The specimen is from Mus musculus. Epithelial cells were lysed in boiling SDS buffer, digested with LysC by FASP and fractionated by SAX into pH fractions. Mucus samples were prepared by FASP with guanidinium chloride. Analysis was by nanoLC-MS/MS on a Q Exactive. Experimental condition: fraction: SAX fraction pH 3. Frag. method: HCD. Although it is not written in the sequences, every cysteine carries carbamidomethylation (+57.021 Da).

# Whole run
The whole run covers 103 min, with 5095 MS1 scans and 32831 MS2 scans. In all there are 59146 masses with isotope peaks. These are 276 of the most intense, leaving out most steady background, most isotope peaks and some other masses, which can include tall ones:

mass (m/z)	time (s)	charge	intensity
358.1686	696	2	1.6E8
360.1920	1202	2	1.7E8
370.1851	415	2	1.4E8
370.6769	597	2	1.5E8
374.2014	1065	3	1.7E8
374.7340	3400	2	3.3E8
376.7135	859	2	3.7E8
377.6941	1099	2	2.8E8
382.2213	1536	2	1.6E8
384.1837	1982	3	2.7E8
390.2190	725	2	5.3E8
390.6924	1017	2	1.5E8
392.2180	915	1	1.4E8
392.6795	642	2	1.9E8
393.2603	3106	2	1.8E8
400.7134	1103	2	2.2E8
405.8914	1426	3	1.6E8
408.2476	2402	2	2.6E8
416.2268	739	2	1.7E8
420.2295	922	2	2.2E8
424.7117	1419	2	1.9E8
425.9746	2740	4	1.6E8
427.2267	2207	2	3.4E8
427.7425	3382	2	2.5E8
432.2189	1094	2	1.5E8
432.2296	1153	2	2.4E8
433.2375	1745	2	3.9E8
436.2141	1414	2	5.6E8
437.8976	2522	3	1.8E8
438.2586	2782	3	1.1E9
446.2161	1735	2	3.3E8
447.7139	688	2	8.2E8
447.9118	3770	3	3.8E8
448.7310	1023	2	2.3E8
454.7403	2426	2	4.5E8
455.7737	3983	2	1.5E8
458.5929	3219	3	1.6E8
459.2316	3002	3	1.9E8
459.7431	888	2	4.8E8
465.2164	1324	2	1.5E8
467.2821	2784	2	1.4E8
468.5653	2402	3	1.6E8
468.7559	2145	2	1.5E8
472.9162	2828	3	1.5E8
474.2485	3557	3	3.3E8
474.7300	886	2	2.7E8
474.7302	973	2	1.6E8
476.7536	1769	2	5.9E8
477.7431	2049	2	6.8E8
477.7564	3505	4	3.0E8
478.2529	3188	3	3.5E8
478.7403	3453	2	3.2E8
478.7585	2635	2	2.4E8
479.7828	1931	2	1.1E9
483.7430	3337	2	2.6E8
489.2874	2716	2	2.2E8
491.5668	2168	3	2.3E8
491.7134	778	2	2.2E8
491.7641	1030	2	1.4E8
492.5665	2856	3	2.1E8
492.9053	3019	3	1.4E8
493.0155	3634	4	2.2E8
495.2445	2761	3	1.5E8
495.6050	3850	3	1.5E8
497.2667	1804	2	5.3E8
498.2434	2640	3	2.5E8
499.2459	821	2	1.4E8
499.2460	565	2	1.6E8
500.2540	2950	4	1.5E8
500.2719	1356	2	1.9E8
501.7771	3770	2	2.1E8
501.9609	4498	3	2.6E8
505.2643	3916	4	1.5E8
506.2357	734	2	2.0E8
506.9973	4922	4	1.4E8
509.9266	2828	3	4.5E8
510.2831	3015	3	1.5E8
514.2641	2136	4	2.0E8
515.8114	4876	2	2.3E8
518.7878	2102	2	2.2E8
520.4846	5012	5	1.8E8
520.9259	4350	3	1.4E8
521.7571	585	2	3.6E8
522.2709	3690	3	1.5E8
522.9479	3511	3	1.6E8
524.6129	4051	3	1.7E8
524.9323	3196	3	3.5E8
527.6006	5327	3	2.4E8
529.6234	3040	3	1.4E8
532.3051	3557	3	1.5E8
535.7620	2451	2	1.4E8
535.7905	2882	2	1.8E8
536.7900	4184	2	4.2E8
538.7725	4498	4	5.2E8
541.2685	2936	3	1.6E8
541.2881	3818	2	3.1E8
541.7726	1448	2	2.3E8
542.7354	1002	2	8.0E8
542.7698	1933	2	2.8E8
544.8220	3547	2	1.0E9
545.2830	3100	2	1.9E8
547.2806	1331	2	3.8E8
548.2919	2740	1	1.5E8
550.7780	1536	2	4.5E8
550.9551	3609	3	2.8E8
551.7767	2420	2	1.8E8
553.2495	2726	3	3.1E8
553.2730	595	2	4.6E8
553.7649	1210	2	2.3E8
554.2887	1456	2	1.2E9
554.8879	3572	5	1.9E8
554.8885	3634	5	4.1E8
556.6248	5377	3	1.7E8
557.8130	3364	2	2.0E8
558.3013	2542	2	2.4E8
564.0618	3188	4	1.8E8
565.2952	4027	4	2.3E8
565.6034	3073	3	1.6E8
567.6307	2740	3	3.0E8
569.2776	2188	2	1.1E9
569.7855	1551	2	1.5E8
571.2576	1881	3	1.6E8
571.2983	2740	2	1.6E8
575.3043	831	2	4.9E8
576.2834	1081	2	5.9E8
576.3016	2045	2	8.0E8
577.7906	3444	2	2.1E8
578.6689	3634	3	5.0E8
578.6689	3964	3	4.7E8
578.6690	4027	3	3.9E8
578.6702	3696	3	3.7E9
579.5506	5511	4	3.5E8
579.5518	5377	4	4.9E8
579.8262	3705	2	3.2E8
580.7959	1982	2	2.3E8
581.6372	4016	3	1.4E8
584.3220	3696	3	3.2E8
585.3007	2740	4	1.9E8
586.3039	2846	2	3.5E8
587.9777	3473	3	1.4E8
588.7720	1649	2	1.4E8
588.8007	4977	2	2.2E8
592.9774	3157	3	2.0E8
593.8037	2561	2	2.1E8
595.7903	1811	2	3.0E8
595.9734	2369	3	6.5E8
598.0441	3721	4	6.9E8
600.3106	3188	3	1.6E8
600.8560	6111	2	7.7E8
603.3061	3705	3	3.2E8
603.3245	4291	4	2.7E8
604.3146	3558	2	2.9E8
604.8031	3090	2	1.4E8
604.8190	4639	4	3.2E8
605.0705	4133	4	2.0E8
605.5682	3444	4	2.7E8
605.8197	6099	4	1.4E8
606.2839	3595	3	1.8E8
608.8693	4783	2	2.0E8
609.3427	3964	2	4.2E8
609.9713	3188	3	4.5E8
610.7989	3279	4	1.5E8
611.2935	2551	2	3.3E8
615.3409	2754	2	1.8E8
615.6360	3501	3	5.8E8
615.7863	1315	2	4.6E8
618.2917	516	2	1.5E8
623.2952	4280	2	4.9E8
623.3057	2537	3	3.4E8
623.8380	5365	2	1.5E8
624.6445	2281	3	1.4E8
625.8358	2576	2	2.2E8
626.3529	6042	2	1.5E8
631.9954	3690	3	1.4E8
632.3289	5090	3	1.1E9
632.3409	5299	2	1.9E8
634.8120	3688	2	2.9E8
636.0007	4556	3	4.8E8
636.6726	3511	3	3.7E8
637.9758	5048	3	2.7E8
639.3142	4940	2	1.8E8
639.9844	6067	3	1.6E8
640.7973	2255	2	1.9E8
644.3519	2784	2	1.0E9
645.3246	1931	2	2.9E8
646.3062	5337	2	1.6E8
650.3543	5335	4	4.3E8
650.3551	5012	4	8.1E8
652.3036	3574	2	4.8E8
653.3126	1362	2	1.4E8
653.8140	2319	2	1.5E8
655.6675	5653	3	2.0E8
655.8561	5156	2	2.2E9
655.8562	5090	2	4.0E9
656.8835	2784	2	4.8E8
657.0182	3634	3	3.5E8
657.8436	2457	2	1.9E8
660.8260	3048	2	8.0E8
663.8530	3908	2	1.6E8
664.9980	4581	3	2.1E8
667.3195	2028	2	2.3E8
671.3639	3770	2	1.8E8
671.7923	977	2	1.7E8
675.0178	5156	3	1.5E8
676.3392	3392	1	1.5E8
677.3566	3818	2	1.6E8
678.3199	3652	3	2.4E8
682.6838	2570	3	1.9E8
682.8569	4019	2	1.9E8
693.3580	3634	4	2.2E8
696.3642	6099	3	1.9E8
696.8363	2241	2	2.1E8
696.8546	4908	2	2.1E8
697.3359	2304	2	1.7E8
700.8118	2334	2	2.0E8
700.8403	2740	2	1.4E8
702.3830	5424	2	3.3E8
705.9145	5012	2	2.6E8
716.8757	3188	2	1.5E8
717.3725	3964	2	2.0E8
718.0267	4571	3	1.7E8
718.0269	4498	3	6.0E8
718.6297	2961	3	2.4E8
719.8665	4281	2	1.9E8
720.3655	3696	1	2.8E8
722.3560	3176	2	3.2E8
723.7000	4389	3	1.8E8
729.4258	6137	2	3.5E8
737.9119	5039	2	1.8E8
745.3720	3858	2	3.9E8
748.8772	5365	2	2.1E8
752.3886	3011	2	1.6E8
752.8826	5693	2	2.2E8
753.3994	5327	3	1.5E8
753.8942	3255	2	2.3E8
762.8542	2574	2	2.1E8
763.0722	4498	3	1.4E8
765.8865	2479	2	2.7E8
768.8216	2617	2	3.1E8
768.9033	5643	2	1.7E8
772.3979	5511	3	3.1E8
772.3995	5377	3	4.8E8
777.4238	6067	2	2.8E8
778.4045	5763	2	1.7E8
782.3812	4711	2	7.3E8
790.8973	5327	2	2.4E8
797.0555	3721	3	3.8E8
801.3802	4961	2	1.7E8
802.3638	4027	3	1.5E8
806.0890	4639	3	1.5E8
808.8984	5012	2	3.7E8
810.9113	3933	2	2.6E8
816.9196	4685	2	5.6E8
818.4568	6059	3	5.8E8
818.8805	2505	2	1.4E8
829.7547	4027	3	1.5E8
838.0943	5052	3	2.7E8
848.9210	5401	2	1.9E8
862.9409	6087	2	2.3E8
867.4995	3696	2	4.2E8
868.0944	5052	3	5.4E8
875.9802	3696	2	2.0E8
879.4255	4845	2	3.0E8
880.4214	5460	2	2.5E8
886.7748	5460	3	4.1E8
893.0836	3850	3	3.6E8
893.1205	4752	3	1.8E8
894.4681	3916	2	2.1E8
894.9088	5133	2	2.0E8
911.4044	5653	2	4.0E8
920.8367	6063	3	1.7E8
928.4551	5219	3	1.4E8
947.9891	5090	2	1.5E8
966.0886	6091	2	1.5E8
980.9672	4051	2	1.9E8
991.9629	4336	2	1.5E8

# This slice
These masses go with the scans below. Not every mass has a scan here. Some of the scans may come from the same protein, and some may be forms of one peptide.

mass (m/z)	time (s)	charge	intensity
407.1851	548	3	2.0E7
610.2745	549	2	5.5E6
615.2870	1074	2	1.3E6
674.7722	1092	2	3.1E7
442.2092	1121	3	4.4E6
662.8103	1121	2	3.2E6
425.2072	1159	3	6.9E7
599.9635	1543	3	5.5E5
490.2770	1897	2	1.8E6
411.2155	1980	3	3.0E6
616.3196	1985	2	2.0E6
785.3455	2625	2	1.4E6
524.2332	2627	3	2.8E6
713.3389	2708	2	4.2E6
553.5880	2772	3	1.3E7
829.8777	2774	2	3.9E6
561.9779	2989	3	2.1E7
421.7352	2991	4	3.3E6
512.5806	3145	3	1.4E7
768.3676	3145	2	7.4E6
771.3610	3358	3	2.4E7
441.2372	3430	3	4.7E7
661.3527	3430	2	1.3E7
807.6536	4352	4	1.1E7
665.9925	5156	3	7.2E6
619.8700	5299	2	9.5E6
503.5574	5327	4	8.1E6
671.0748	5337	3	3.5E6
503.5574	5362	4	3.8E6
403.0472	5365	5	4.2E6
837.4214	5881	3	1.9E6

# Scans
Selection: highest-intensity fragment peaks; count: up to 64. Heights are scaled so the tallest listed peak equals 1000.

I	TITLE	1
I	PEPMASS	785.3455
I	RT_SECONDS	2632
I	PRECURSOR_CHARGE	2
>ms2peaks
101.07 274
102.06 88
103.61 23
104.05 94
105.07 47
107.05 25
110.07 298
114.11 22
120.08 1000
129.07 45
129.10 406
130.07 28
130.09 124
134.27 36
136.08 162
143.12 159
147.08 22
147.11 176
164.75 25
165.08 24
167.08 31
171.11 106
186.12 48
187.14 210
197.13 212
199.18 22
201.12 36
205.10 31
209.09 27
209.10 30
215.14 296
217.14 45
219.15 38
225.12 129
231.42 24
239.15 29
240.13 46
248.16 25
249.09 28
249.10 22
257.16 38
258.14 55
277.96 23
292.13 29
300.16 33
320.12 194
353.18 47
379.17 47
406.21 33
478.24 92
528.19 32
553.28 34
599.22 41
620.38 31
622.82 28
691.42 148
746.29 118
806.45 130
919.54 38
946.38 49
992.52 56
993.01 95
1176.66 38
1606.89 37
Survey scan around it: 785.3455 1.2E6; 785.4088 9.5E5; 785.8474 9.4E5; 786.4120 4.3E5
Peptide matches: {"GDFVTECHAFMQK": "moderate, 65%"}
Protein: Growth hormone-regulated TBC protein 1 (Grtp1, Q9D3N8), if the peptide is right
Fragment ions: [(120.08, "imm. F"), (129.10, "y1-H2O"), (110.07, "imm. H"), (101.07, "imm. Q"), (320.12, "b3"), (147.11, "y1"), (130.09, "y1-NH3"), (104.05, "imm. M"), (102.06, "imm. E"), (258.14, "y2-NH3"), (946.38, "b8"), (257.16, "y2-H2O"), (553.28, "y4"), (406.21, "y3"), (528.19, "internal-TECH"), (292.13, "a3")]

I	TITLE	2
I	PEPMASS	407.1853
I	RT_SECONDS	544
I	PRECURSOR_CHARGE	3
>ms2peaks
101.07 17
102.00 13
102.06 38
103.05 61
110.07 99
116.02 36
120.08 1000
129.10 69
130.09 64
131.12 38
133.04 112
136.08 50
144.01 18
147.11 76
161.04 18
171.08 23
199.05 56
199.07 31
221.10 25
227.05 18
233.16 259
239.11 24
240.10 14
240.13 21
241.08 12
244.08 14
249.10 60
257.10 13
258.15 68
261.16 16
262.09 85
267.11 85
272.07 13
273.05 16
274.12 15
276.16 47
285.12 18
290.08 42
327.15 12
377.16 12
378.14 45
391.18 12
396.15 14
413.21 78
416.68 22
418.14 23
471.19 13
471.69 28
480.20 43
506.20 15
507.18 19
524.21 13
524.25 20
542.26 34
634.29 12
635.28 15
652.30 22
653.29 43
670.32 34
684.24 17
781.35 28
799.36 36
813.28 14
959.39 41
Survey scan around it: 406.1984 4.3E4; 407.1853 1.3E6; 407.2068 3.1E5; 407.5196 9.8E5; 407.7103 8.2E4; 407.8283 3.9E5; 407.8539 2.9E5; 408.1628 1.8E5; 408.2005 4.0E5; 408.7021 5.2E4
Peptide matches: {"FICEQEHEK": "very high, 99%"}
Protein: Heat shock protein 105 kDa (Hsph1, Q61699)
Fragment ions: [(120.08, "imm. F"), (233.16, "a2"), (133.04, "imm. C(cam)"), (110.07, "imm. H"), (262.09, "internal-CE-CO"), (267.11, "internal-EH"), (413.21, "y3"), (147.11, "y1"), (129.10, "y1-H2O"), (258.15, "y2-H2O"), (130.09, "y1-NH3"), (249.10, "internal-EH-H2O"), (276.16, "y2"), (378.14, "internal-EHE-H2O"), (653.29, "y5-NH3"), (480.20, "y7++"), (290.08, "internal-CE"), (959.39, "y7"), (102.06, "imm. E"), (799.36, "y6"), (670.32, "y5"), (542.26, "y4"), (471.69, "y7-NH3++"), (781.35, "y6-H2O"), (239.11, "internal-EH-CO"), (418.14, "internal-CEQ"), (652.30, "y5-H2O"), (524.25, "y4-H2O"), (101.07, "imm. Q"), (261.16, "b2"), (274.12, "internal-IC"), (396.15, "internal-EHE"), (524.21, "internal-EQEH"), (471.19, "y7-H2O++"), (272.07, "internal-CE-H2O"), (327.15, "y5-NH3++"), (391.18, "y6-H2O++")]

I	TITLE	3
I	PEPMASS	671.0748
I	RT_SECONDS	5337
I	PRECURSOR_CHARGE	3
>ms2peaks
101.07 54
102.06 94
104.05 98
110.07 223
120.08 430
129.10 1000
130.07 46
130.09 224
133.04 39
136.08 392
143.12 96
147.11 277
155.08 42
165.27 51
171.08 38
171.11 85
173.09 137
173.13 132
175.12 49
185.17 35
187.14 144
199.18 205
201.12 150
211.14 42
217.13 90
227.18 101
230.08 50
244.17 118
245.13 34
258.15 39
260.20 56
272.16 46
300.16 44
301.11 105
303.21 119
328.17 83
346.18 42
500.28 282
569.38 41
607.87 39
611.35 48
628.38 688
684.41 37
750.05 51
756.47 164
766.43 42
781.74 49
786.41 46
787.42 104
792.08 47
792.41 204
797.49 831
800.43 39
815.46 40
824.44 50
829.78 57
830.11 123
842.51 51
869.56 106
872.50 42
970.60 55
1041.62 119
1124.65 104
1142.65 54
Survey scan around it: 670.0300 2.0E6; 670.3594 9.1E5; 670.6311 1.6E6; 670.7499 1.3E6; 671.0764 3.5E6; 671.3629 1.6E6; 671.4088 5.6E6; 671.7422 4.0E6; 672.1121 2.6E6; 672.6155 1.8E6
Peptide matches: {"ISIRVLDPFTIKPLDRK": "very high, 99%"}
Protein: Transketolase (Tkt, P40142)
Fragment ions: [(129.10, "y1-H2O"), (797.49, "b7"), (628.38, "y5"), (120.08, "imm. F"), (147.11, "y1"), (130.09, "y1-NH3"), (756.47, "y6"), (201.12, "b2"), (173.13, "a2"), (1041.62, "b9"), (303.21, "y2"), (869.56, "y7"), (1124.65, "b10-H2O"), (217.13, "internal-PF-CO"), (328.17, "internal-PFT-H2O"), (970.60, "y8"), (1142.65, "b10"), (611.35, "y5-NH3"), (346.18, "internal-PFT"), (211.14, "internal-PL"), (569.38, "b5"), (607.87, "y10++"), (684.41, "internal-PFTIKP"), (245.13, "internal-PF")]

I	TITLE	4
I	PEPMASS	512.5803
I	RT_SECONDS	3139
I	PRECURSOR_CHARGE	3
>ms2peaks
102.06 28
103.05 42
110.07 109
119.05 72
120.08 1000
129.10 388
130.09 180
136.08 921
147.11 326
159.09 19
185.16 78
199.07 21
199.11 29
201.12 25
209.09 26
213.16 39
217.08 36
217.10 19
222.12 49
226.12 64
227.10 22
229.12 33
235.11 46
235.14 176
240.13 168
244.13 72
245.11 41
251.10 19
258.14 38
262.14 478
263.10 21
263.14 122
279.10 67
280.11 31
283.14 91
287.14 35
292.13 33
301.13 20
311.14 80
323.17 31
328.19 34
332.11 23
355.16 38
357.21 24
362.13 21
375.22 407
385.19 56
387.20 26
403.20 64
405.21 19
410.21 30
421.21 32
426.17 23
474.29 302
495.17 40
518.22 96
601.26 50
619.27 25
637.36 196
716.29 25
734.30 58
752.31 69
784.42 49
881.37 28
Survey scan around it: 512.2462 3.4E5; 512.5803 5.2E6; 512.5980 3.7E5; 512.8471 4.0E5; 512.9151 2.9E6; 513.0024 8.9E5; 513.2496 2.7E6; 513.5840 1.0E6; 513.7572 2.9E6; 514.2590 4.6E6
Peptide matches: {"EKYDTDFYVLDK": "very high, 99%"}
Protein: Aspartate--tRNA ligase, cytoplasmic (Dars1, Q922B2)
Fragment ions: [(120.08, "imm. F"), (136.08, "imm. Y"), (262.14, "y2"), (375.22, "y3"), (129.10, "y1-H2O"), (147.11, "y1"), (474.29, "y4"), (637.36, "y5"), (130.09, "y1-NH3"), (235.14, "internal-YV-CO"), (240.13, "b2-H2O"), (263.14, "internal-YV"), (518.22, "b4-H2O"), (283.14, "internal-FY-CO"), (311.14, "internal-FY"), (185.16, "internal-VL-CO"), (244.13, "y2-H2O"), (752.31, "b6"), (279.10, "internal-YD"), (403.20, "b3-H2O"), (734.30, "b6-H2O"), (784.42, "y6"), (235.11, "internal-DF-CO"), (245.11, "y2-NH3"), (495.17, "internal-YDTD"), (213.16, "internal-VL"), (258.14, "b2"), (217.08, "internal-DT"), (328.19, "internal-VLD"), (229.12, "internal-LD"), (421.21, "b3"), (410.21, "internal-FYV"), (881.37, "b7-H2O"), (102.06, "a1"), (619.27, "b5-H2O"), (201.12, "internal-LD-CO"), (357.21, "y3-H2O"), (426.17, "internal-DFY"), (332.11, "internal-DTD"), (199.07, "internal-DT-H2O"), (263.10, "internal-DF"), (251.10, "internal-YD-CO")]

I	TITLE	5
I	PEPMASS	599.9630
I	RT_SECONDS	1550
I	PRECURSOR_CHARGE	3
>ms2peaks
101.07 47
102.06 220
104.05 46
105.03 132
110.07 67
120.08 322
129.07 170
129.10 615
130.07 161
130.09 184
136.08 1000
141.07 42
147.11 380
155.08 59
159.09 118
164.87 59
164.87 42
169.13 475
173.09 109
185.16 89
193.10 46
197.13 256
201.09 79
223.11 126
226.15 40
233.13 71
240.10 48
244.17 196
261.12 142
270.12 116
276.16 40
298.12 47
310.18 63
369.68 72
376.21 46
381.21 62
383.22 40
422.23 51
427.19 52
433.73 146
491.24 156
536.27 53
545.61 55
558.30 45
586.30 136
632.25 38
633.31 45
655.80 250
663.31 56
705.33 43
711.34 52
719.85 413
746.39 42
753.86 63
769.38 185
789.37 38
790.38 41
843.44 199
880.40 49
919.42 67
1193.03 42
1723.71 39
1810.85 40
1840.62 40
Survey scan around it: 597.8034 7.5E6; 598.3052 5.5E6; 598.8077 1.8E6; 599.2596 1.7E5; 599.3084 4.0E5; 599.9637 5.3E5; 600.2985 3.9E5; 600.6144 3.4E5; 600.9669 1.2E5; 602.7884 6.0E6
Peptide matches: {"YPVIQTDDDRERYK": "very high, 99%"}
Protein: MARVEL domain-containing protein 2 (Marveld2, Q3UZP0)
Fragment ions: [(136.08, "imm. Y"), (129.10, "y1-H2O"), (719.85, "y11++"), (147.11, "y1"), (102.06, "imm. E"), (769.38, "y12++"), (130.09, "y1-NH3"), (491.24, "y7++"), (433.73, "y6++"), (261.12, "b2"), (233.13, "a2"), (310.18, "y2"), (663.31, "y10++"), (545.61, "y13+++"), (711.34, "y11-NH3++"), (101.07, "imm. Q"), (376.21, "y5++")]
Likely interfering peptide: SRVNEFGESYEEQPK/3 at m/z 600.28, with y2 244.17, b5 586.30, b7 790.38, y7 880.40, b8 919.42

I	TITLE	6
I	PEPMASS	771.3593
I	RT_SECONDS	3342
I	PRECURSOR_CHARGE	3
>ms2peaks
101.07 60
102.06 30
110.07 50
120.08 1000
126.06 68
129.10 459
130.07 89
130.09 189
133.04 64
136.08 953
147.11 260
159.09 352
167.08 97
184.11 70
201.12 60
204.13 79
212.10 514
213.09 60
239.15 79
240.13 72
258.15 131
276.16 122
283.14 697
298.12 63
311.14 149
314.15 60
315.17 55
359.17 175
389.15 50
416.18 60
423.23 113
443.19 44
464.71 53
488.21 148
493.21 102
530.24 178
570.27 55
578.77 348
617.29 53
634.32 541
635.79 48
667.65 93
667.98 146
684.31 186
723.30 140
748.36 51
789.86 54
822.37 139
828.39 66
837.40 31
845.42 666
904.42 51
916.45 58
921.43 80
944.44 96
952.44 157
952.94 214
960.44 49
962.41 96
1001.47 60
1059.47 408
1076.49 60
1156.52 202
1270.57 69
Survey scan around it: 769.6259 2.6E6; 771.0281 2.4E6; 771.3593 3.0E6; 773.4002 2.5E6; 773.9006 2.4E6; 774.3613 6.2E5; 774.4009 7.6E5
Peptide matches: unknown

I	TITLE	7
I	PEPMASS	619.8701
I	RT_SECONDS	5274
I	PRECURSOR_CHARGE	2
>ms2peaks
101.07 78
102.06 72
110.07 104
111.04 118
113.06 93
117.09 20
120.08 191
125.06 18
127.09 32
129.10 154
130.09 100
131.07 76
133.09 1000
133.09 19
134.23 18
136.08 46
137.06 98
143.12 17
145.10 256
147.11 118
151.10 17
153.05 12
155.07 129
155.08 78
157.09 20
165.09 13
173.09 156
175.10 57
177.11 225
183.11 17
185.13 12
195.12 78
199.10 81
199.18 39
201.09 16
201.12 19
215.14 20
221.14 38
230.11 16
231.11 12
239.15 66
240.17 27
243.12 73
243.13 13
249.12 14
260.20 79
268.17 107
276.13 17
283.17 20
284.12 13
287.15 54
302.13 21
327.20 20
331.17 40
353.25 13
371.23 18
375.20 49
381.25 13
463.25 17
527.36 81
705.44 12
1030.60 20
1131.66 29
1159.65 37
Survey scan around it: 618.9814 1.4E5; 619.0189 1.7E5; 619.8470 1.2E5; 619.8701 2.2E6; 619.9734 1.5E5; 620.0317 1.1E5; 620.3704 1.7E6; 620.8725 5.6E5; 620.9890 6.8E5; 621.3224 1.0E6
Peptide matches: no reliable match

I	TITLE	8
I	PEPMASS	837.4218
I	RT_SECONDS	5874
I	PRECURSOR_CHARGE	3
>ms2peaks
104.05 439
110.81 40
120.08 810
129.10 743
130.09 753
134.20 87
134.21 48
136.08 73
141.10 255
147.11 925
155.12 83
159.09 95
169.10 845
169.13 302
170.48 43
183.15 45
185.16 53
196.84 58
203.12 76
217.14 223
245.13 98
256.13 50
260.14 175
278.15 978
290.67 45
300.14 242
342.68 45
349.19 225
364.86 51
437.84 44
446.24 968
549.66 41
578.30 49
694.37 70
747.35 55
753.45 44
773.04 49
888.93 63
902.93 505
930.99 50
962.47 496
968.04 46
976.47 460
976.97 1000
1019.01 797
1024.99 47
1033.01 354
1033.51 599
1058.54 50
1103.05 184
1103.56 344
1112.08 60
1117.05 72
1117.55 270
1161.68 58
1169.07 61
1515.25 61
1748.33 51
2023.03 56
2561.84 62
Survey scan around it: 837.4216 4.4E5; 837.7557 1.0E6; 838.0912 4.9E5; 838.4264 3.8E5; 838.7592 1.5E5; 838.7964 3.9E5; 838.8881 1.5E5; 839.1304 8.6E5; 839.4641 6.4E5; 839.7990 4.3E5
Peptide matches: {"LMFEELRNACRGGGVGGFLPAMK": "high, 90%"}
Protein: RNA-splicing ligase RtcB homolog (Rtcb, Q99LF4)
Fragment ions: [(976.97, "b18++ iso1"), (278.15, "y2"), (446.24, "y4"), (147.11, "y1"), (169.10, "internal-PA"), (120.08, "imm. F"), (130.09, "y1-NH3"), (129.10, "y1-H2O"), (1033.51, "b8"), (902.93, "b17++"), (976.47, "b18++"), (104.05, "imm. M"), (1033.01, "b19++"), (141.10, "internal-PA-CO"), (300.14, "internal-PAM"), (349.19, "y3"), (217.14, "a2"), (260.14, "y2-H2O"), (245.13, "b2"), (1117.05, "b21++"), (930.99, "y18++")]

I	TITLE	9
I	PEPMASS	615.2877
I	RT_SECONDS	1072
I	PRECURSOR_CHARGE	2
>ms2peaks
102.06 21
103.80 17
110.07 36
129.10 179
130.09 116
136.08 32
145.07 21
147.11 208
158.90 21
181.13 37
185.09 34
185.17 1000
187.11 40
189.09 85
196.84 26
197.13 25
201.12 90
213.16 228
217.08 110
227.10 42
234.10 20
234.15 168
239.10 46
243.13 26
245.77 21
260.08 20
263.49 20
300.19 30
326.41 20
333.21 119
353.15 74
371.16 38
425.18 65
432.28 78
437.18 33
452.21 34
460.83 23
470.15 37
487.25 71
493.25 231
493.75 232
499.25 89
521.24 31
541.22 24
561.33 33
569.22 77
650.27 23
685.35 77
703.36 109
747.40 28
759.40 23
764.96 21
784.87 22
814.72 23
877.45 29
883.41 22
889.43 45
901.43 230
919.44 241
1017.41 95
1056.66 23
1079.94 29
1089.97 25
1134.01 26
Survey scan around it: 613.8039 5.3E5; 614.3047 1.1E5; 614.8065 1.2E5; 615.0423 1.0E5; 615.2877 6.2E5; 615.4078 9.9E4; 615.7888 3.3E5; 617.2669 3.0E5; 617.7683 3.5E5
Peptide matches: not identified

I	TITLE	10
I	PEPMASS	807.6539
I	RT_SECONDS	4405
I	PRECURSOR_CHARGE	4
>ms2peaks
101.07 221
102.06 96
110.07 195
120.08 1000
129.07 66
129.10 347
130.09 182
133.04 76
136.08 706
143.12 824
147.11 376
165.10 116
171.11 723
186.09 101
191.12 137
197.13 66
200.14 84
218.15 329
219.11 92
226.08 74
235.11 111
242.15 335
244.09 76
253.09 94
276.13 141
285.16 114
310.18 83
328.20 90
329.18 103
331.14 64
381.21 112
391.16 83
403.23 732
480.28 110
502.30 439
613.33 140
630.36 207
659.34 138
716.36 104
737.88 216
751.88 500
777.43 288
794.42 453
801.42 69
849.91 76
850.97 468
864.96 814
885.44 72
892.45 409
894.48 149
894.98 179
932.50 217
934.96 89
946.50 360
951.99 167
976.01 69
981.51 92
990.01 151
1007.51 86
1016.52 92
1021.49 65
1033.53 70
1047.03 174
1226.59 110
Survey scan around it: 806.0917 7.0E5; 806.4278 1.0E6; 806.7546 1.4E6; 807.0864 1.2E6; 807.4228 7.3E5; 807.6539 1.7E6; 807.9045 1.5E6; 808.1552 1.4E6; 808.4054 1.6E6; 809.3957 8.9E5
Peptide matches: {"GICFIRTSRPENAIIYSNNEDFQVGQAK": "very high, 99%"}
Protein: Transketolase (Tkt, P40142)
Fragment ions: [(120.08, "imm. F"), (143.12, "a2"), (864.96, "b15++"), (403.23, "y4"), (171.11, "b2"), (136.08, "imm. Y"), (751.88, "b13++"), (502.30, "y5"), (892.45, "y8"), (147.11, "y1"), (946.50, "b16++"), (129.10, "y1-H2O"), (218.15, "y2"), (777.43, "y7"), (101.07, "imm. Q"), (630.36, "y6"), (130.09, "y1-NH3"), (1047.03, "b18++"), (990.01, "b17++"), (276.13, "internal-FQ"), (613.33, "y6-NH3"), (659.34, "b11++"), (285.16, "internal-QVG"), (716.36, "b12++"), (329.18, "y3-NH3"), (186.09, "internal-NA"), (102.06, "imm. E"), (328.20, "y3-H2O"), (200.14, "y2-H2O"), (391.16, "internal-DFQ"), (133.04, "imm. C(cam)"), (244.09, "internal-EN"), (226.08, "internal-EN-H2O"), (1021.49, "y9"), (331.14, "b3")]

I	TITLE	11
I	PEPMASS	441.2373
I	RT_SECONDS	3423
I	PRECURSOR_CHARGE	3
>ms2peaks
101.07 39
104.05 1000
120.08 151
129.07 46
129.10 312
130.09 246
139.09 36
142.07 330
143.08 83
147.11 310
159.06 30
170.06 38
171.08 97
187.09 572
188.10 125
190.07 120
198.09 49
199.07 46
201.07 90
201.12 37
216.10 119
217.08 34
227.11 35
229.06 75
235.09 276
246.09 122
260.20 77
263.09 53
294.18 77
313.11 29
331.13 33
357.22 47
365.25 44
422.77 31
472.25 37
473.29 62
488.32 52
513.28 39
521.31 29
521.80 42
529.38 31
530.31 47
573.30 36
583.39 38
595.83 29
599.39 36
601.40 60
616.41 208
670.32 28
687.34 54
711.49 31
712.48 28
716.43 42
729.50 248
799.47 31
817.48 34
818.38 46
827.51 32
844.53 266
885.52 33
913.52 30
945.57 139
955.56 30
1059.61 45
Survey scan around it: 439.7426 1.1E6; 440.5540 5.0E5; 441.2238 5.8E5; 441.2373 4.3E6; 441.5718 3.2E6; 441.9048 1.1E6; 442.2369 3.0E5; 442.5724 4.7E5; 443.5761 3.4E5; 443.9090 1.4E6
Peptide matches: {"MMNTDLSRILK": "very high, 99%"}
Protein: Large ribosomal subunit protein uL4 (Rpl4, Q9D8E6)
Fragment ions: [(104.05, "imm. M"), (129.10, "y1-H2O"), (147.11, "y1"), (235.09, "a2"), (844.53, "y7"), (729.50, "y6"), (130.09, "y1-NH3"), (616.41, "y5"), (945.57, "y8"), (188.10, "internal-NT-CO"), (246.09, "internal-MN"), (216.10, "internal-NT"), (260.20, "y2"), (473.29, "y8++"), (263.09, "b2"), (198.09, "internal-NT-H2O"), (357.22, "internal-LSR"), (530.31, "y9++"), (199.07, "internal-TD-H2O"), (1059.61, "y9"), (365.25, "y6++"), (521.80, "y9-NH3++"), (472.25, "internal-DLSR"), (201.12, "internal-LS"), (599.39, "y5-NH3"), (217.08, "internal-TD"), (331.13, "internal-NTD"), (529.38, "y4"), (711.49, "y6-H2O"), (422.77, "y7++"), (521.31, "y9-H2O++"), (595.83, "y10++"), (313.11, "internal-NTD-H2O"), (712.48, "y6-NH3")]

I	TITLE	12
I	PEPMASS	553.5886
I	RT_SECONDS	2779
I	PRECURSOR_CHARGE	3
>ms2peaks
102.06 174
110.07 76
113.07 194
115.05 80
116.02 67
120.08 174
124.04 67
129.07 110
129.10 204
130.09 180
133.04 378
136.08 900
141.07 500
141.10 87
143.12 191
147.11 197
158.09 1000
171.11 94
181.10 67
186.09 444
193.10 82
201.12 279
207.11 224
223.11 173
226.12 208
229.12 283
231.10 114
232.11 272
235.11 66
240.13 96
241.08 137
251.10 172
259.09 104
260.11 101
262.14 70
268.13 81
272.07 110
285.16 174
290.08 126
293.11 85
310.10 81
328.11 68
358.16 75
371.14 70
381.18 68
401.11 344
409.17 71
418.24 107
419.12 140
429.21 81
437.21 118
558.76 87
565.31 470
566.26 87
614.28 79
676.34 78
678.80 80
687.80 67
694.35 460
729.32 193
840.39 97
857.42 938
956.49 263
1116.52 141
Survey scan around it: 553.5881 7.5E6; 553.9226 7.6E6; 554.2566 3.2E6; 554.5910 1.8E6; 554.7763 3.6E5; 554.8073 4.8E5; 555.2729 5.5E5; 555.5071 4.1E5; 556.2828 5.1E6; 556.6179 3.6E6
Peptide matches: {"NAVEECVYEFRDK": "very high, 99%"}
Protein: Heat shock protein 105 kDa (Hsph1, Q61699)
Fragment ions: [(158.09, "a2"), (857.42, "y6"), (136.08, "imm. Y"), (565.31, "y4"), (694.35, "y5"), (186.09, "b2"), (133.04, "imm. C(cam)"), (401.11, "internal-EEC-H2O"), (229.12, "internal-VE"), (201.12, "internal-VE-CO"), (232.11, "internal-CV-CO"), (956.49, "y7"), (129.10, "y1-H2O"), (147.11, "y1"), (143.12, "internal-AV-CO"), (130.09, "y1-NH3"), (285.16, "b3"), (120.08, "imm. F"), (102.06, "imm. E"), (1116.52, "y8"), (419.12, "internal-EEC"), (241.08, "internal-EE-H2O"), (290.08, "internal-EC"), (231.10, "internal-EE-CO"), (272.07, "internal-EC-H2O"), (418.24, "y3"), (259.09, "internal-EE"), (260.11, "internal-CV"), (840.39, "y6-NH3"), (171.11, "internal-AV"), (558.76, "y8++"), (293.11, "internal-YE"), (268.13, "b3-NH3"), (429.21, "y6++"), (678.80, "y10-H2O++"), (614.28, "y9-H2O++"), (676.34, "y5-H2O"), (358.16, "internal-VEE"), (262.14, "y2"), (687.80, "y10++")]

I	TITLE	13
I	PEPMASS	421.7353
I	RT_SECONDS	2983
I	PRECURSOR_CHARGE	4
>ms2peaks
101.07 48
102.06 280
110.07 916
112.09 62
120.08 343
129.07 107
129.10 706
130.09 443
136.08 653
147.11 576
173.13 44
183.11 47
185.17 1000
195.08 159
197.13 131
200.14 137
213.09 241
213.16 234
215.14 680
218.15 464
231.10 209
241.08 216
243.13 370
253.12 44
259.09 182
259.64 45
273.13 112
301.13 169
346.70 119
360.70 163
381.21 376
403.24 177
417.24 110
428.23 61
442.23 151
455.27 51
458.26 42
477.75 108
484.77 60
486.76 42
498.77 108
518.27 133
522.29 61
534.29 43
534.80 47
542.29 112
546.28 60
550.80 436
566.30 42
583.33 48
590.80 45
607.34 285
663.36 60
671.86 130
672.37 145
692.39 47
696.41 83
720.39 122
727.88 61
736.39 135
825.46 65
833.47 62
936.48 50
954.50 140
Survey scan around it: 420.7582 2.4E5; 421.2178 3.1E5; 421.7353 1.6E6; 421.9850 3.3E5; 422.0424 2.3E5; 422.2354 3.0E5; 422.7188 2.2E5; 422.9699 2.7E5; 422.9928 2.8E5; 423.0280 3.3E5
Peptide matches: {"VLEELGQRLQHYAK": "very high, 99%"}
Protein: Heat shock protein 105 kDa (Hsph1, Q61699)
Fragment ions: [(185.17, "a2"), (110.07, "imm. H"), (129.10, "y1-H2O"), (215.14, "internal-LE-CO"), (136.08, "imm. Y"), (147.11, "y1"), (218.15, "y2"), (130.09, "y1-NH3"), (550.80, "y9++"), (381.21, "y3"), (243.13, "internal-LE"), (607.34, "y10++"), (102.06, "imm. E"), (213.16, "b2"), (241.08, "internal-EE-H2O"), (231.10, "internal-EE-CO"), (259.09, "internal-EE"), (301.13, "internal-HY"), (672.37, "y11++ iso1"), (200.14, "y2-H2O"), (736.39, "y12++"), (518.27, "y4"), (671.86, "y11++"), (542.29, "y9-NH3++"), (273.13, "internal-HY-CO"), (112.09, "imm. R-NH3"), (727.88, "y12-NH3++"), (522.29, "y8++"), (455.27, "internal-LGQR"), (101.07, "imm. Q"), (259.64, "y4++"), (458.26, "y7++")]

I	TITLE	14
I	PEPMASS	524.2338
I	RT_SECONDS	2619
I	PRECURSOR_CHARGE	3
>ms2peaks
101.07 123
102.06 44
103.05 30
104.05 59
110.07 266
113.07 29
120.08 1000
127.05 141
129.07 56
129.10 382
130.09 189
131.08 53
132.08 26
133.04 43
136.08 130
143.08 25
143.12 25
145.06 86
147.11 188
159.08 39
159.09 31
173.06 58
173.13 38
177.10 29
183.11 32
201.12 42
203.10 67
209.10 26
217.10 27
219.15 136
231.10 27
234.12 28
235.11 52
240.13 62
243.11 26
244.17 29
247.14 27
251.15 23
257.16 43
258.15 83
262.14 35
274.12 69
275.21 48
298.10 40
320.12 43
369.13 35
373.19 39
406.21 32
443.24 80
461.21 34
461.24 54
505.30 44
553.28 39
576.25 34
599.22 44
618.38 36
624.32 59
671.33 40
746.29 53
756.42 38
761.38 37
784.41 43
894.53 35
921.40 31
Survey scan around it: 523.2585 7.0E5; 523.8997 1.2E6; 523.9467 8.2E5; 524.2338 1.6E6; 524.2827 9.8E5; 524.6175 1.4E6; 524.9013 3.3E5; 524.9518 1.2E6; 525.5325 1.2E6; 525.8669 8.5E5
Peptide matches: {"GDFVTECHAFMQK as its M+1 isotope": "very high, 99%"}
Protein: Growth hormone-regulated TBC protein 1 (Grtp1, Q9D3N8)
Fragment ions: [(120.08, "imm. F"), (129.10, "y1-H2O"), (110.07, "imm. H"), (130.09, "y1-NH3"), (147.11, "y1"), (219.15, "internal-FV-CO"), (101.07, "imm. Q"), (145.06, "a2"), (258.15, "y2-NH3"), (203.10, "internal-TE-CO"), (624.32, "y5"), (104.05, "imm. M"), (173.06, "b2"), (102.06, "imm. E"), (133.04, "imm. C(cam)"), (257.16, "y2-H2O"), (320.12, "b3"), (201.12, "internal-VT"), (298.10, "internal-CH"), (553.28, "y4"), (173.13, "internal-VT-CO"), (761.38, "y6"), (369.13, "internal-CHA"), (461.21, "y7++"), (576.25, "y9++"), (183.11, "internal-VT-H2O"), (406.21, "y3"), (921.40, "y7"), (247.14, "internal-FV"), (231.10, "internal-TE"), (209.10, "internal-HA")]

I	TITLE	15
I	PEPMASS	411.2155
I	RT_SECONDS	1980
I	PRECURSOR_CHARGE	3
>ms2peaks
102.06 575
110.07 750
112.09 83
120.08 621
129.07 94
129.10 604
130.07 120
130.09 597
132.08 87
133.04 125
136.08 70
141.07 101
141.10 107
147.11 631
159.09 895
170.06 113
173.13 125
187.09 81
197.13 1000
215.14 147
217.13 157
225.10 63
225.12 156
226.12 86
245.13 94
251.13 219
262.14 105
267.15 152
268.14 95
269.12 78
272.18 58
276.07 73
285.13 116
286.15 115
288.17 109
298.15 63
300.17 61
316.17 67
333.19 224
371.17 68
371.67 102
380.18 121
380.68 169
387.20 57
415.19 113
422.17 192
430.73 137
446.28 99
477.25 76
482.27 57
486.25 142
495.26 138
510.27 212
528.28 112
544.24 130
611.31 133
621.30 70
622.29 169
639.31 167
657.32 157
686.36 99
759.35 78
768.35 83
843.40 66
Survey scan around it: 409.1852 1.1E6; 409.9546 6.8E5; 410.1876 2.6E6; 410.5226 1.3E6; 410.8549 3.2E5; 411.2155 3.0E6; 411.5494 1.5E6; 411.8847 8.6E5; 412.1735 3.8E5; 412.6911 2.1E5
Peptide matches: {"ELEREELWK": "very high, 99%"}
Protein: Serine/threonine-protein phosphatase 2A 56 kDa regulatory subunit alpha isoform (Ppp2r5a, Q6PD03)
Fragment ions: [(159.09, "imm. W"), (147.11, "y1"), (129.10, "y1-H2O"), (130.09, "y1-NH3"), (102.06, "a1"), (333.19, "y2"), (510.27, "b4-H2O"), (639.31, "b5-H2O"), (657.32, "b5"), (225.12, "b2-H2O"), (215.14, "a2"), (486.25, "y7-H2O++"), (495.26, "y7++"), (430.73, "y6++"), (544.24, "internal-EREE"), (415.19, "internal-ERE"), (528.28, "b4"), (686.36, "y5-H2O"), (446.28, "y3"), (112.09, "imm. R-NH3"), (768.35, "b6-H2O"), (316.17, "y2-NH3")]

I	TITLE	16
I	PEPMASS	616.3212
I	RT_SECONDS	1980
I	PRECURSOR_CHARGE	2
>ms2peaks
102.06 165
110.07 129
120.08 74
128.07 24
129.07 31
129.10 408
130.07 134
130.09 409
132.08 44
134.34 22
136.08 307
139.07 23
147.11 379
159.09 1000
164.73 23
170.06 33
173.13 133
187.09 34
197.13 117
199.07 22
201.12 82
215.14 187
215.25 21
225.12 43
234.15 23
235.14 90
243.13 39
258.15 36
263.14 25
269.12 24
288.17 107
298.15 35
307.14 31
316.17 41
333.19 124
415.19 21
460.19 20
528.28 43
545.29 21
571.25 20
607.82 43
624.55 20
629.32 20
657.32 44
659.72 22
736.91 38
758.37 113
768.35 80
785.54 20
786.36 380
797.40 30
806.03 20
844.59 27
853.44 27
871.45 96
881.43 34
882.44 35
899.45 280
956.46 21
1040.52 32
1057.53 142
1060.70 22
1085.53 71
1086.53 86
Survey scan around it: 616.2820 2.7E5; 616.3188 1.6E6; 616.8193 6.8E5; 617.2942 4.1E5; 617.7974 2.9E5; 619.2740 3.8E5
The same neutral mass as scan 15, at another charge and at about the same time. Recurring here: scan 15's b4, b5, y1 and y2.
Peptide matches: {"ELEREELWK": "very high, 99%"}
Protein: Serine/threonine-protein phosphatase 2A 56 kDa regulatory subunit alpha isoform (Ppp2r5a, Q6PD03)
Fragment ions: [(159.09, "imm. W"), (130.09, "y1-NH3"), (129.10, "y1-H2O"), (786.36, "b6"), (147.11, "y1"), (899.45, "b7"), (215.14, "a2"), (102.06, "a1"), (1057.53, "a8"), (333.19, "y2"), (758.37, "a6"), (871.45, "a7"), (1086.53, "b8 iso1"), (768.35, "b6-H2O"), (1085.53, "b8"), (657.32, "b5"), (225.12, "b2-H2O"), (528.28, "b4"), (316.17, "y2-NH3"), (243.13, "b2"), (882.44, "b7-H2O iso1"), (881.43, "b7-H2O"), (415.19, "internal-ERE"), (629.32, "a5")]

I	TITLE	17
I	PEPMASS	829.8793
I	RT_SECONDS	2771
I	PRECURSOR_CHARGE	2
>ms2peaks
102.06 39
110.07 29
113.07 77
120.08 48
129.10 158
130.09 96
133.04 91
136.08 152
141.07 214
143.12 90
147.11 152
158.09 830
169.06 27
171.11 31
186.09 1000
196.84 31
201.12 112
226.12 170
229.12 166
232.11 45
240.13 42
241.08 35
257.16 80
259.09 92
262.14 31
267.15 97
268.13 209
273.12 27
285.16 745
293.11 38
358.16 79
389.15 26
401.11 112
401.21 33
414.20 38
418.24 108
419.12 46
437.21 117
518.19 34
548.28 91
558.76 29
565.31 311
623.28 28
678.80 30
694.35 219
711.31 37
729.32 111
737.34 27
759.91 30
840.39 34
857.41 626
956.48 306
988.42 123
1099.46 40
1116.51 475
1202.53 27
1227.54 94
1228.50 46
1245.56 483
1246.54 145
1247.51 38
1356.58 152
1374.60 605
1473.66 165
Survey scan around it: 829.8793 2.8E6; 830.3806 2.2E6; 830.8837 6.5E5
The same neutral mass as scan 12, at another charge and at about the same time. Recurring here: scan 12's y2, y3, y4, y5, y6, y7, y8 and y8++.
Peptide matches: {"NAVEECVYEFRDK": "very high, 99%"}
Protein: Heat shock protein 105 kDa (Hsph1, Q61699)
Fragment ions: [(186.09, "b2"), (158.09, "a2"), (285.16, "b3"), (857.41, "y6"), (1374.60, "y10"), (1245.56, "y9"), (1116.51, "y8"), (565.31, "y4"), (956.48, "y7"), (694.35, "y5"), (268.13, "b3-NH3"), (229.12, "internal-VE"), (1473.66, "y11"), (129.10, "y1-H2O"), (147.11, "y1"), (1356.58, "y10-H2O"), (136.08, "imm. Y"), (401.11, "internal-EEC-H2O"), (201.12, "internal-VE-CO"), (418.24, "y3"), (267.15, "b3-H2O"), (130.09, "y1-NH3"), (1227.54, "y9-H2O"), (259.09, "internal-EE"), (133.04, "imm. C(cam)"), (548.28, "y4-NH3"), (143.12, "internal-AV-CO"), (257.16, "a3"), (358.16, "internal-VEE"), (120.08, "imm. F"), (419.12, "internal-EEC"), (102.06, "imm. E"), (414.20, "b4"), (293.11, "internal-YE"), (241.08, "internal-EE-H2O"), (840.39, "y6-NH3"), (518.19, "internal-VEEC"), (401.21, "y3-NH3"), (262.14, "y2"), (171.11, "internal-AV"), (678.80, "y10-H2O++"), (558.76, "y8++"), (623.28, "y9++"), (737.34, "y11++"), (169.06, "b2-NH3"), (389.15, "internal-ECV")]

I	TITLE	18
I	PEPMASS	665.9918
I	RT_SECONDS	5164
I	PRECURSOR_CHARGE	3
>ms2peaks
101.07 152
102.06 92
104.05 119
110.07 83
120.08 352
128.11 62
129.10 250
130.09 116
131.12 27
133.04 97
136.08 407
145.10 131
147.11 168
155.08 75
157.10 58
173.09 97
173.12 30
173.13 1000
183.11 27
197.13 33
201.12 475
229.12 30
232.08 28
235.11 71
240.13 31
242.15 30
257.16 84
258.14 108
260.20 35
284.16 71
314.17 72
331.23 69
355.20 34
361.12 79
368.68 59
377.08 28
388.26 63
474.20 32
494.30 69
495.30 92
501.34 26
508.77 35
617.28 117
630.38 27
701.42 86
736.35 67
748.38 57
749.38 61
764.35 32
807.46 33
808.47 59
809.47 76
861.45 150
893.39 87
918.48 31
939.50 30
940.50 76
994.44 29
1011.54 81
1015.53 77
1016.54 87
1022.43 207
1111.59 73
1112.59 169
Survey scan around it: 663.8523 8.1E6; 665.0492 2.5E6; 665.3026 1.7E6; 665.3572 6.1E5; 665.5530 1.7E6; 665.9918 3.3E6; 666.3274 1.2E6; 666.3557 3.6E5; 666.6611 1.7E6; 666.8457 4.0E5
Peptide matches: {"MNRSQFEELCAELLQK": "very high, 99%"}
Protein: Heat shock protein 105 kDa (Hsph1, Q61699)
Fragment ions: [(120.08, "imm. F"), (129.10, "y1-H2O"), (1022.43, "b8"), (147.11, "y1"), (101.07, "imm. Q"), (861.45, "y7"), (104.05, "imm. M"), (617.28, "b5"), (130.09, "y1-NH3"), (258.14, "y2-NH3"), (133.04, "imm. C(cam)"), (102.06, "imm. E"), (893.39, "b7"), (701.42, "y6"), (257.16, "y2-H2O"), (361.12, "internal-CAE"), (314.17, "internal-AEL"), (736.35, "a6"), (388.26, "y3"), (764.35, "b6"), (474.20, "internal-ELCA"), (994.44, "a8"), (630.38, "y5"), (501.34, "y4")]

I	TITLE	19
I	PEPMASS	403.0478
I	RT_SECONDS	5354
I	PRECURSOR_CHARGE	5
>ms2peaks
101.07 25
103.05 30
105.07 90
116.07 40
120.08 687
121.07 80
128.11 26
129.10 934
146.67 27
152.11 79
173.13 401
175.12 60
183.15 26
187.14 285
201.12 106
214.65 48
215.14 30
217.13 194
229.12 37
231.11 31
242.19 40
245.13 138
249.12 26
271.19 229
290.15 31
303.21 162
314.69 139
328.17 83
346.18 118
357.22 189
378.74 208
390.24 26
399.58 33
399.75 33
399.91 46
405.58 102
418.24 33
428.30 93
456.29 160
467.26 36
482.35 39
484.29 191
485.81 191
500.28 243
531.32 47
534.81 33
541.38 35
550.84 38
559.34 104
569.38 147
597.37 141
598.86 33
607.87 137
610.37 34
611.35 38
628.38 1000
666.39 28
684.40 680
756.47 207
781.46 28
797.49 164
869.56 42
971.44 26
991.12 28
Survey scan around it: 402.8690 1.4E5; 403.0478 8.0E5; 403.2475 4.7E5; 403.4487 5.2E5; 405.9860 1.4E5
The same neutral mass as scan 3, at another charge and at about the same time. The peaks in common include scan 3's b2, b5, b7, y2, y5, y6, y7 and y10++.
Peptide matches: {"ISIRVLDPFTIKPLDRK": "high, 95%"}
Protein: Transketolase (Tkt, P40142)
Fragment ions: [(628.38, "y5"), (129.10, "y1-H2O"), (120.08, "imm. F"), (684.40, "internal-PFTIKP"), (173.13, "a2"), (187.14, "internal-TI-CO"), (378.74, "y6++"), (756.47, "y6"), (217.13, "internal-PF-CO"), (484.29, "internal-RVLD"), (485.81, "y8++"), (357.22, "internal-SIR"), (797.49, "b7"), (303.21, "y2"), (456.29, "internal-SIRV"), (569.38, "b5"), (314.69, "y5++"), (245.13, "internal-PF"), (607.87, "y10++"), (346.18, "internal-PFT"), (201.12, "b2"), (559.34, "y9++"), (405.58, "y10+++"), (328.17, "internal-PFT-H2O"), (152.11, "y2++"), (531.32, "y4"), (869.56, "y7"), (242.19, "internal-IK"), (482.35, "internal-IRVL"), (611.35, "y5-NH3"), (229.12, "internal-LD"), (541.38, "a5"), (610.37, "y5-H2O"), (418.24, "y3"), (598.86, "y10-H2O++"), (231.11, "internal-FT-H2O"), (215.14, "internal-TI"), (249.12, "internal-FT"), (390.24, "b7-H2O++")]

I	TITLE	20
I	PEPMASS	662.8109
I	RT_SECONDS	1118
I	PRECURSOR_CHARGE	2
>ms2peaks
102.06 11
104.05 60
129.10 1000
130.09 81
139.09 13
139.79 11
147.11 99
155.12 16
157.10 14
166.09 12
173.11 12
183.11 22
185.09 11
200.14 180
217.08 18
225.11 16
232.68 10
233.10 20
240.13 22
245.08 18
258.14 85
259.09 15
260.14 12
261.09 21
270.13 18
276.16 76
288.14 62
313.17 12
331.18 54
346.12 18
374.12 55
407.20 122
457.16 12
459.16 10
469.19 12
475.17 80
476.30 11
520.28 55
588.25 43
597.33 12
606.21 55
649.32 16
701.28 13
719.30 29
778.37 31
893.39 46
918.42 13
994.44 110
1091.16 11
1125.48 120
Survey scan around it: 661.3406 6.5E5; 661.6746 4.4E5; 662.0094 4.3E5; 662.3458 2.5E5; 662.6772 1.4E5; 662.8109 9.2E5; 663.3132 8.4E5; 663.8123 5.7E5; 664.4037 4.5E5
Peptide matches: {"AKMTDEEIMEK": "very high, 99%"}
Protein: Serine/threonine-protein kinase PAK 2 (Pak2, Q8CIN4)
Fragment ions: [(129.10, "y1-H2O"), (200.14, "b2"), (407.20, "y3"), (1125.48, "y9"), (994.44, "y8"), (147.11, "y1"), (258.14, "y2-H2O"), (130.09, "y1-NH3"), (475.17, "internal-TDEE"), (276.16, "y2"), (104.05, "imm. M"), (520.28, "y4"), (374.12, "internal-DEE"), (331.18, "b3"), (893.39, "y7"), (778.37, "y6"), (183.11, "b2-NH3"), (261.09, "internal-ME"), (233.10, "internal-MT"), (217.08, "internal-TD"), (245.08, "internal-DE"), (346.12, "internal-TDE"), (649.32, "y5"), (259.09, "internal-EE"), (918.42, "b8"), (260.14, "internal-KM"), (313.17, "b3-H2O"), (102.06, "imm. E")]

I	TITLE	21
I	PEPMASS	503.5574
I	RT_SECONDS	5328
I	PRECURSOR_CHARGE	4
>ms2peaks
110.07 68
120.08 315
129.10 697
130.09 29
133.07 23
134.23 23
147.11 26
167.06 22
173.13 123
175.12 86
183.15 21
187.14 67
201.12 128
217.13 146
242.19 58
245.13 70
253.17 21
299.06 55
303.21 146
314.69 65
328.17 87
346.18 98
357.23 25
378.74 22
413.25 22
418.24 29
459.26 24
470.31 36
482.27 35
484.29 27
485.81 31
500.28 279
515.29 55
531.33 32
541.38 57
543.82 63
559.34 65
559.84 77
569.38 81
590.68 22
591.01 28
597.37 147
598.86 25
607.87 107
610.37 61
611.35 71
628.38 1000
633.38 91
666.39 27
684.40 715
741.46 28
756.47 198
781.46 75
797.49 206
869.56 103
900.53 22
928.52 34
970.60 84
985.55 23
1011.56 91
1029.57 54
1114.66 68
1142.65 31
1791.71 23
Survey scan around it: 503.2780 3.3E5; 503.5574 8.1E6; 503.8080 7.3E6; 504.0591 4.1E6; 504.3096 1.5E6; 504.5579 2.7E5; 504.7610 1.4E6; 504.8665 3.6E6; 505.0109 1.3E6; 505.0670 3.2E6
Same neutral mass as scan 3, at another charge and at about the same time. Shared peaks include scan 3's b10, y1, y2, y5, y6, y7, y8 and y10++.
Peptide matches: {"ISIRVLDPFTIKPLDRK": "high, 95%"}
Protein: Transketolase (Tkt, P40142)
Fragment ions: [(628.38, "y5"), (684.40, "internal-PFTIKP"), (129.10, "y1-H2O"), (120.08, "imm. F"), (797.49, "b7"), (756.47, "y6"), (303.21, "y2"), (217.13, "internal-PF-CO"), (201.12, "b2"), (173.13, "a2"), (607.87, "y10++"), (869.56, "y7"), (346.18, "internal-PFT"), (633.38, "y16+++"), (328.17, "internal-PFT-H2O"), (970.60, "y8"), (569.38, "b5"), (559.84, "y9++ iso1"), (611.35, "y5-NH3"), (245.13, "internal-PF"), (1114.66, "a10"), (314.69, "y5++"), (559.34, "y9++"), (610.37, "y5-H2O"), (242.19, "internal-IK"), (541.38, "a5"), (470.31, "b4"), (482.27, "internal-PLDR"), (531.33, "y4"), (485.81, "y8++"), (1142.65, "b10"), (418.24, "y3"), (130.09, "y1-NH3"), (484.29, "internal-RVLD"), (147.11, "y1"), (598.86, "y10-H2O++"), (357.23, "internal-SIR"), (459.26, "internal-PFTI"), (378.74, "y6++")]

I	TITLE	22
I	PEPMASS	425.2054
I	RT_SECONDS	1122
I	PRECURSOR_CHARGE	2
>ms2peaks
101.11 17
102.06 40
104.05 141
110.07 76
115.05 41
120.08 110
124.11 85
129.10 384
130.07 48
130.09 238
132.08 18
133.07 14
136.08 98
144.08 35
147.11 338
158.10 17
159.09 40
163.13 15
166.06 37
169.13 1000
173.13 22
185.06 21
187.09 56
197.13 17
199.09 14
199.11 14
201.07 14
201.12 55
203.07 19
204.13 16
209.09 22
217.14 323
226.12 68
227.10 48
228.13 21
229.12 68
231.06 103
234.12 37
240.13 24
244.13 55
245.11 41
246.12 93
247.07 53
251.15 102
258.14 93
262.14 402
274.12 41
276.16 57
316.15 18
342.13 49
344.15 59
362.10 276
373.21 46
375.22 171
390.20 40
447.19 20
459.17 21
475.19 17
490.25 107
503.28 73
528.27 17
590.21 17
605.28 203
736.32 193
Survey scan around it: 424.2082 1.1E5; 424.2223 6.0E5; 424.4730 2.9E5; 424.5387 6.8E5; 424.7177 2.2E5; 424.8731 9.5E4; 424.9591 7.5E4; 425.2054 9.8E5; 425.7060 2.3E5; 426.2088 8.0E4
Peptide matches: {"LMDDLDK": "very high, 99%"}
Protein: Calmodulin-regulated spectrin-associated protein 3 (Camsap3, Q80VC9)
Fragment ions: [(262.14, "y2"), (129.10, "y1-H2O"), (147.11, "y1"), (217.14, "a2"), (362.10, "internal-MDD"), (130.09, "y1-NH3"), (605.28, "y5"), (736.32, "y6"), (375.22, "y3"), (104.05, "imm. M"), (490.25, "y4"), (344.15, "internal-DDL"), (244.13, "y2-H2O"), (245.11, "y2-NH3"), (459.17, "internal-DDLD"), (447.19, "a4"), (475.19, "b4"), (101.11, "imm. K")]

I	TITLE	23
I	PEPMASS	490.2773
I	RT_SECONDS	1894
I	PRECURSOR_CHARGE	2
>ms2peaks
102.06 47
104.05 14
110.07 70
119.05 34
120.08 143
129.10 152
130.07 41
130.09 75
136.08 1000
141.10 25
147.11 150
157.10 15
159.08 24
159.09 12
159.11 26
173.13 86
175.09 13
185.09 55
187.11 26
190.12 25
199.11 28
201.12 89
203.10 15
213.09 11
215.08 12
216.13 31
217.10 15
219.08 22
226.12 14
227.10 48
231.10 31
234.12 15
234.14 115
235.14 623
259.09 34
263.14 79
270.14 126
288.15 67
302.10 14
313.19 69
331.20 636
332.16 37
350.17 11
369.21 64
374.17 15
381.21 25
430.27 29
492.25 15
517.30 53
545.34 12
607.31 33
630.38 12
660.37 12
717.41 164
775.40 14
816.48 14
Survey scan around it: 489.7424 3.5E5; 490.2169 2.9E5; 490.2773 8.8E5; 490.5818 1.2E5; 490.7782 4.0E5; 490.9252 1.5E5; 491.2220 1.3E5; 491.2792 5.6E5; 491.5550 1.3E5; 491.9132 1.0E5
Peptide matches: {"YVSISVPSK": "very high, 99%"}
Protein: Adenosine 3'-phospho 5'-phosphosulfate transporter 2 (Slc35b3, Q922Q5)
Fragment ions: [(136.08, "imm. Y"), (331.20, "y3"), (235.14, "a2"), (717.41, "y7"), (129.10, "y1-H2O"), (147.11, "y1"), (270.14, "internal-SIS-H2O"), (234.14, "y2"), (201.12, "internal-SI"), (173.13, "internal-SI-CO"), (263.14, "b2"), (130.09, "y1-NH3"), (313.19, "y3-H2O"), (288.15, "internal-SIS"), (185.09, "internal-PS"), (517.30, "y5"), (332.16, "b3-H2O"), (216.13, "y2-H2O"), (430.27, "y4"), (159.11, "internal-VS-CO"), (187.11, "internal-VS"), (157.10, "internal-PS-CO"), (816.48, "y8"), (630.38, "y6"), (350.17, "b3")]

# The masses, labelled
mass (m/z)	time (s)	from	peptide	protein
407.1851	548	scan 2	FICEQEHEK	Hsph1
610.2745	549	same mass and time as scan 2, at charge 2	FICEQEHEK	Hsph1
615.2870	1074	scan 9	unknown	-
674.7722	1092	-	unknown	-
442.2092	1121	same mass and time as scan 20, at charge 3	AKMTDEEIMEK	Pak2
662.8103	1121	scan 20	AKMTDEEIMEK	Pak2
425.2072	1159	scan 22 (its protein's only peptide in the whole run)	LMDDLDK	Camsap3 (rests on one peptide)
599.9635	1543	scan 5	YPVIQTDDDRERYK	Marveld2
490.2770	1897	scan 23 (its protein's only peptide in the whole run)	YVSISVPSK	Slc35b3 (rests on one peptide)
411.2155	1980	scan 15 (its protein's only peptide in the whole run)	ELEREELWK	Ppp2r5a (rests on one peptide)
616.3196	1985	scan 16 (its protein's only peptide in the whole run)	ELEREELWK	Ppp2r5a (rests on one peptide)
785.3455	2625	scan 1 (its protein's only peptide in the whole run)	GDFVTECHAFMQK (uncertain)	Grtp1, if the peptide is right (rests on one peptide)
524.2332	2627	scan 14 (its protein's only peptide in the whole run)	GDFVTECHAFMQK as its M+1 isotope	Grtp1 (rests on one peptide)
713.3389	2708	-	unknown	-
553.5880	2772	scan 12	NAVEECVYEFRDK	Hsph1
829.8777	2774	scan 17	NAVEECVYEFRDK	Hsph1
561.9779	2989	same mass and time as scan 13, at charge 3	VLEELGQRLQHYAK	Hsph1
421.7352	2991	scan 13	VLEELGQRLQHYAK	Hsph1
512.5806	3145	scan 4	EKYDTDFYVLDK	Dars1
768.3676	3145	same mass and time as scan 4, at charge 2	EKYDTDFYVLDK	Dars1
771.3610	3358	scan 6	unknown	-
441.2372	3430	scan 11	MMNTDLSRILK	Rpl4
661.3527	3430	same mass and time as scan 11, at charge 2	MMNTDLSRILK	Rpl4
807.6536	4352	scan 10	GICFIRTSRPENAIIYSNNEDFQVGQAK	Tkt
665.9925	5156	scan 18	MNRSQFEELCAELLQK	Hsph1
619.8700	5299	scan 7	unknown	-
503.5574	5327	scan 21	ISIRVLDPFTIKPLDRK	Tkt
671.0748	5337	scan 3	ISIRVLDPFTIKPLDRK	Tkt
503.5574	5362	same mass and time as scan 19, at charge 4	ISIRVLDPFTIKPLDRK	Tkt
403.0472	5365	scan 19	ISIRVLDPFTIKPLDRK	Tkt
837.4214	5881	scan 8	LMFEELRNACRGGGVGGFLPAMK	Rtcb

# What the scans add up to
- Scans 2, 12, 13, 17 and 18: 4 peptides of Heat shock protein 105 kDa (Hsph1, Q61699). These scans cover residues 301-316, 637-649, 657-665 and 716-729 of its 858 residues.
- Scans 3, 10, 19 and 21: 2 peptides of Transketolase (Tkt, P40142). These scans cover residues 466-493 and 527-543 of its 623 residues.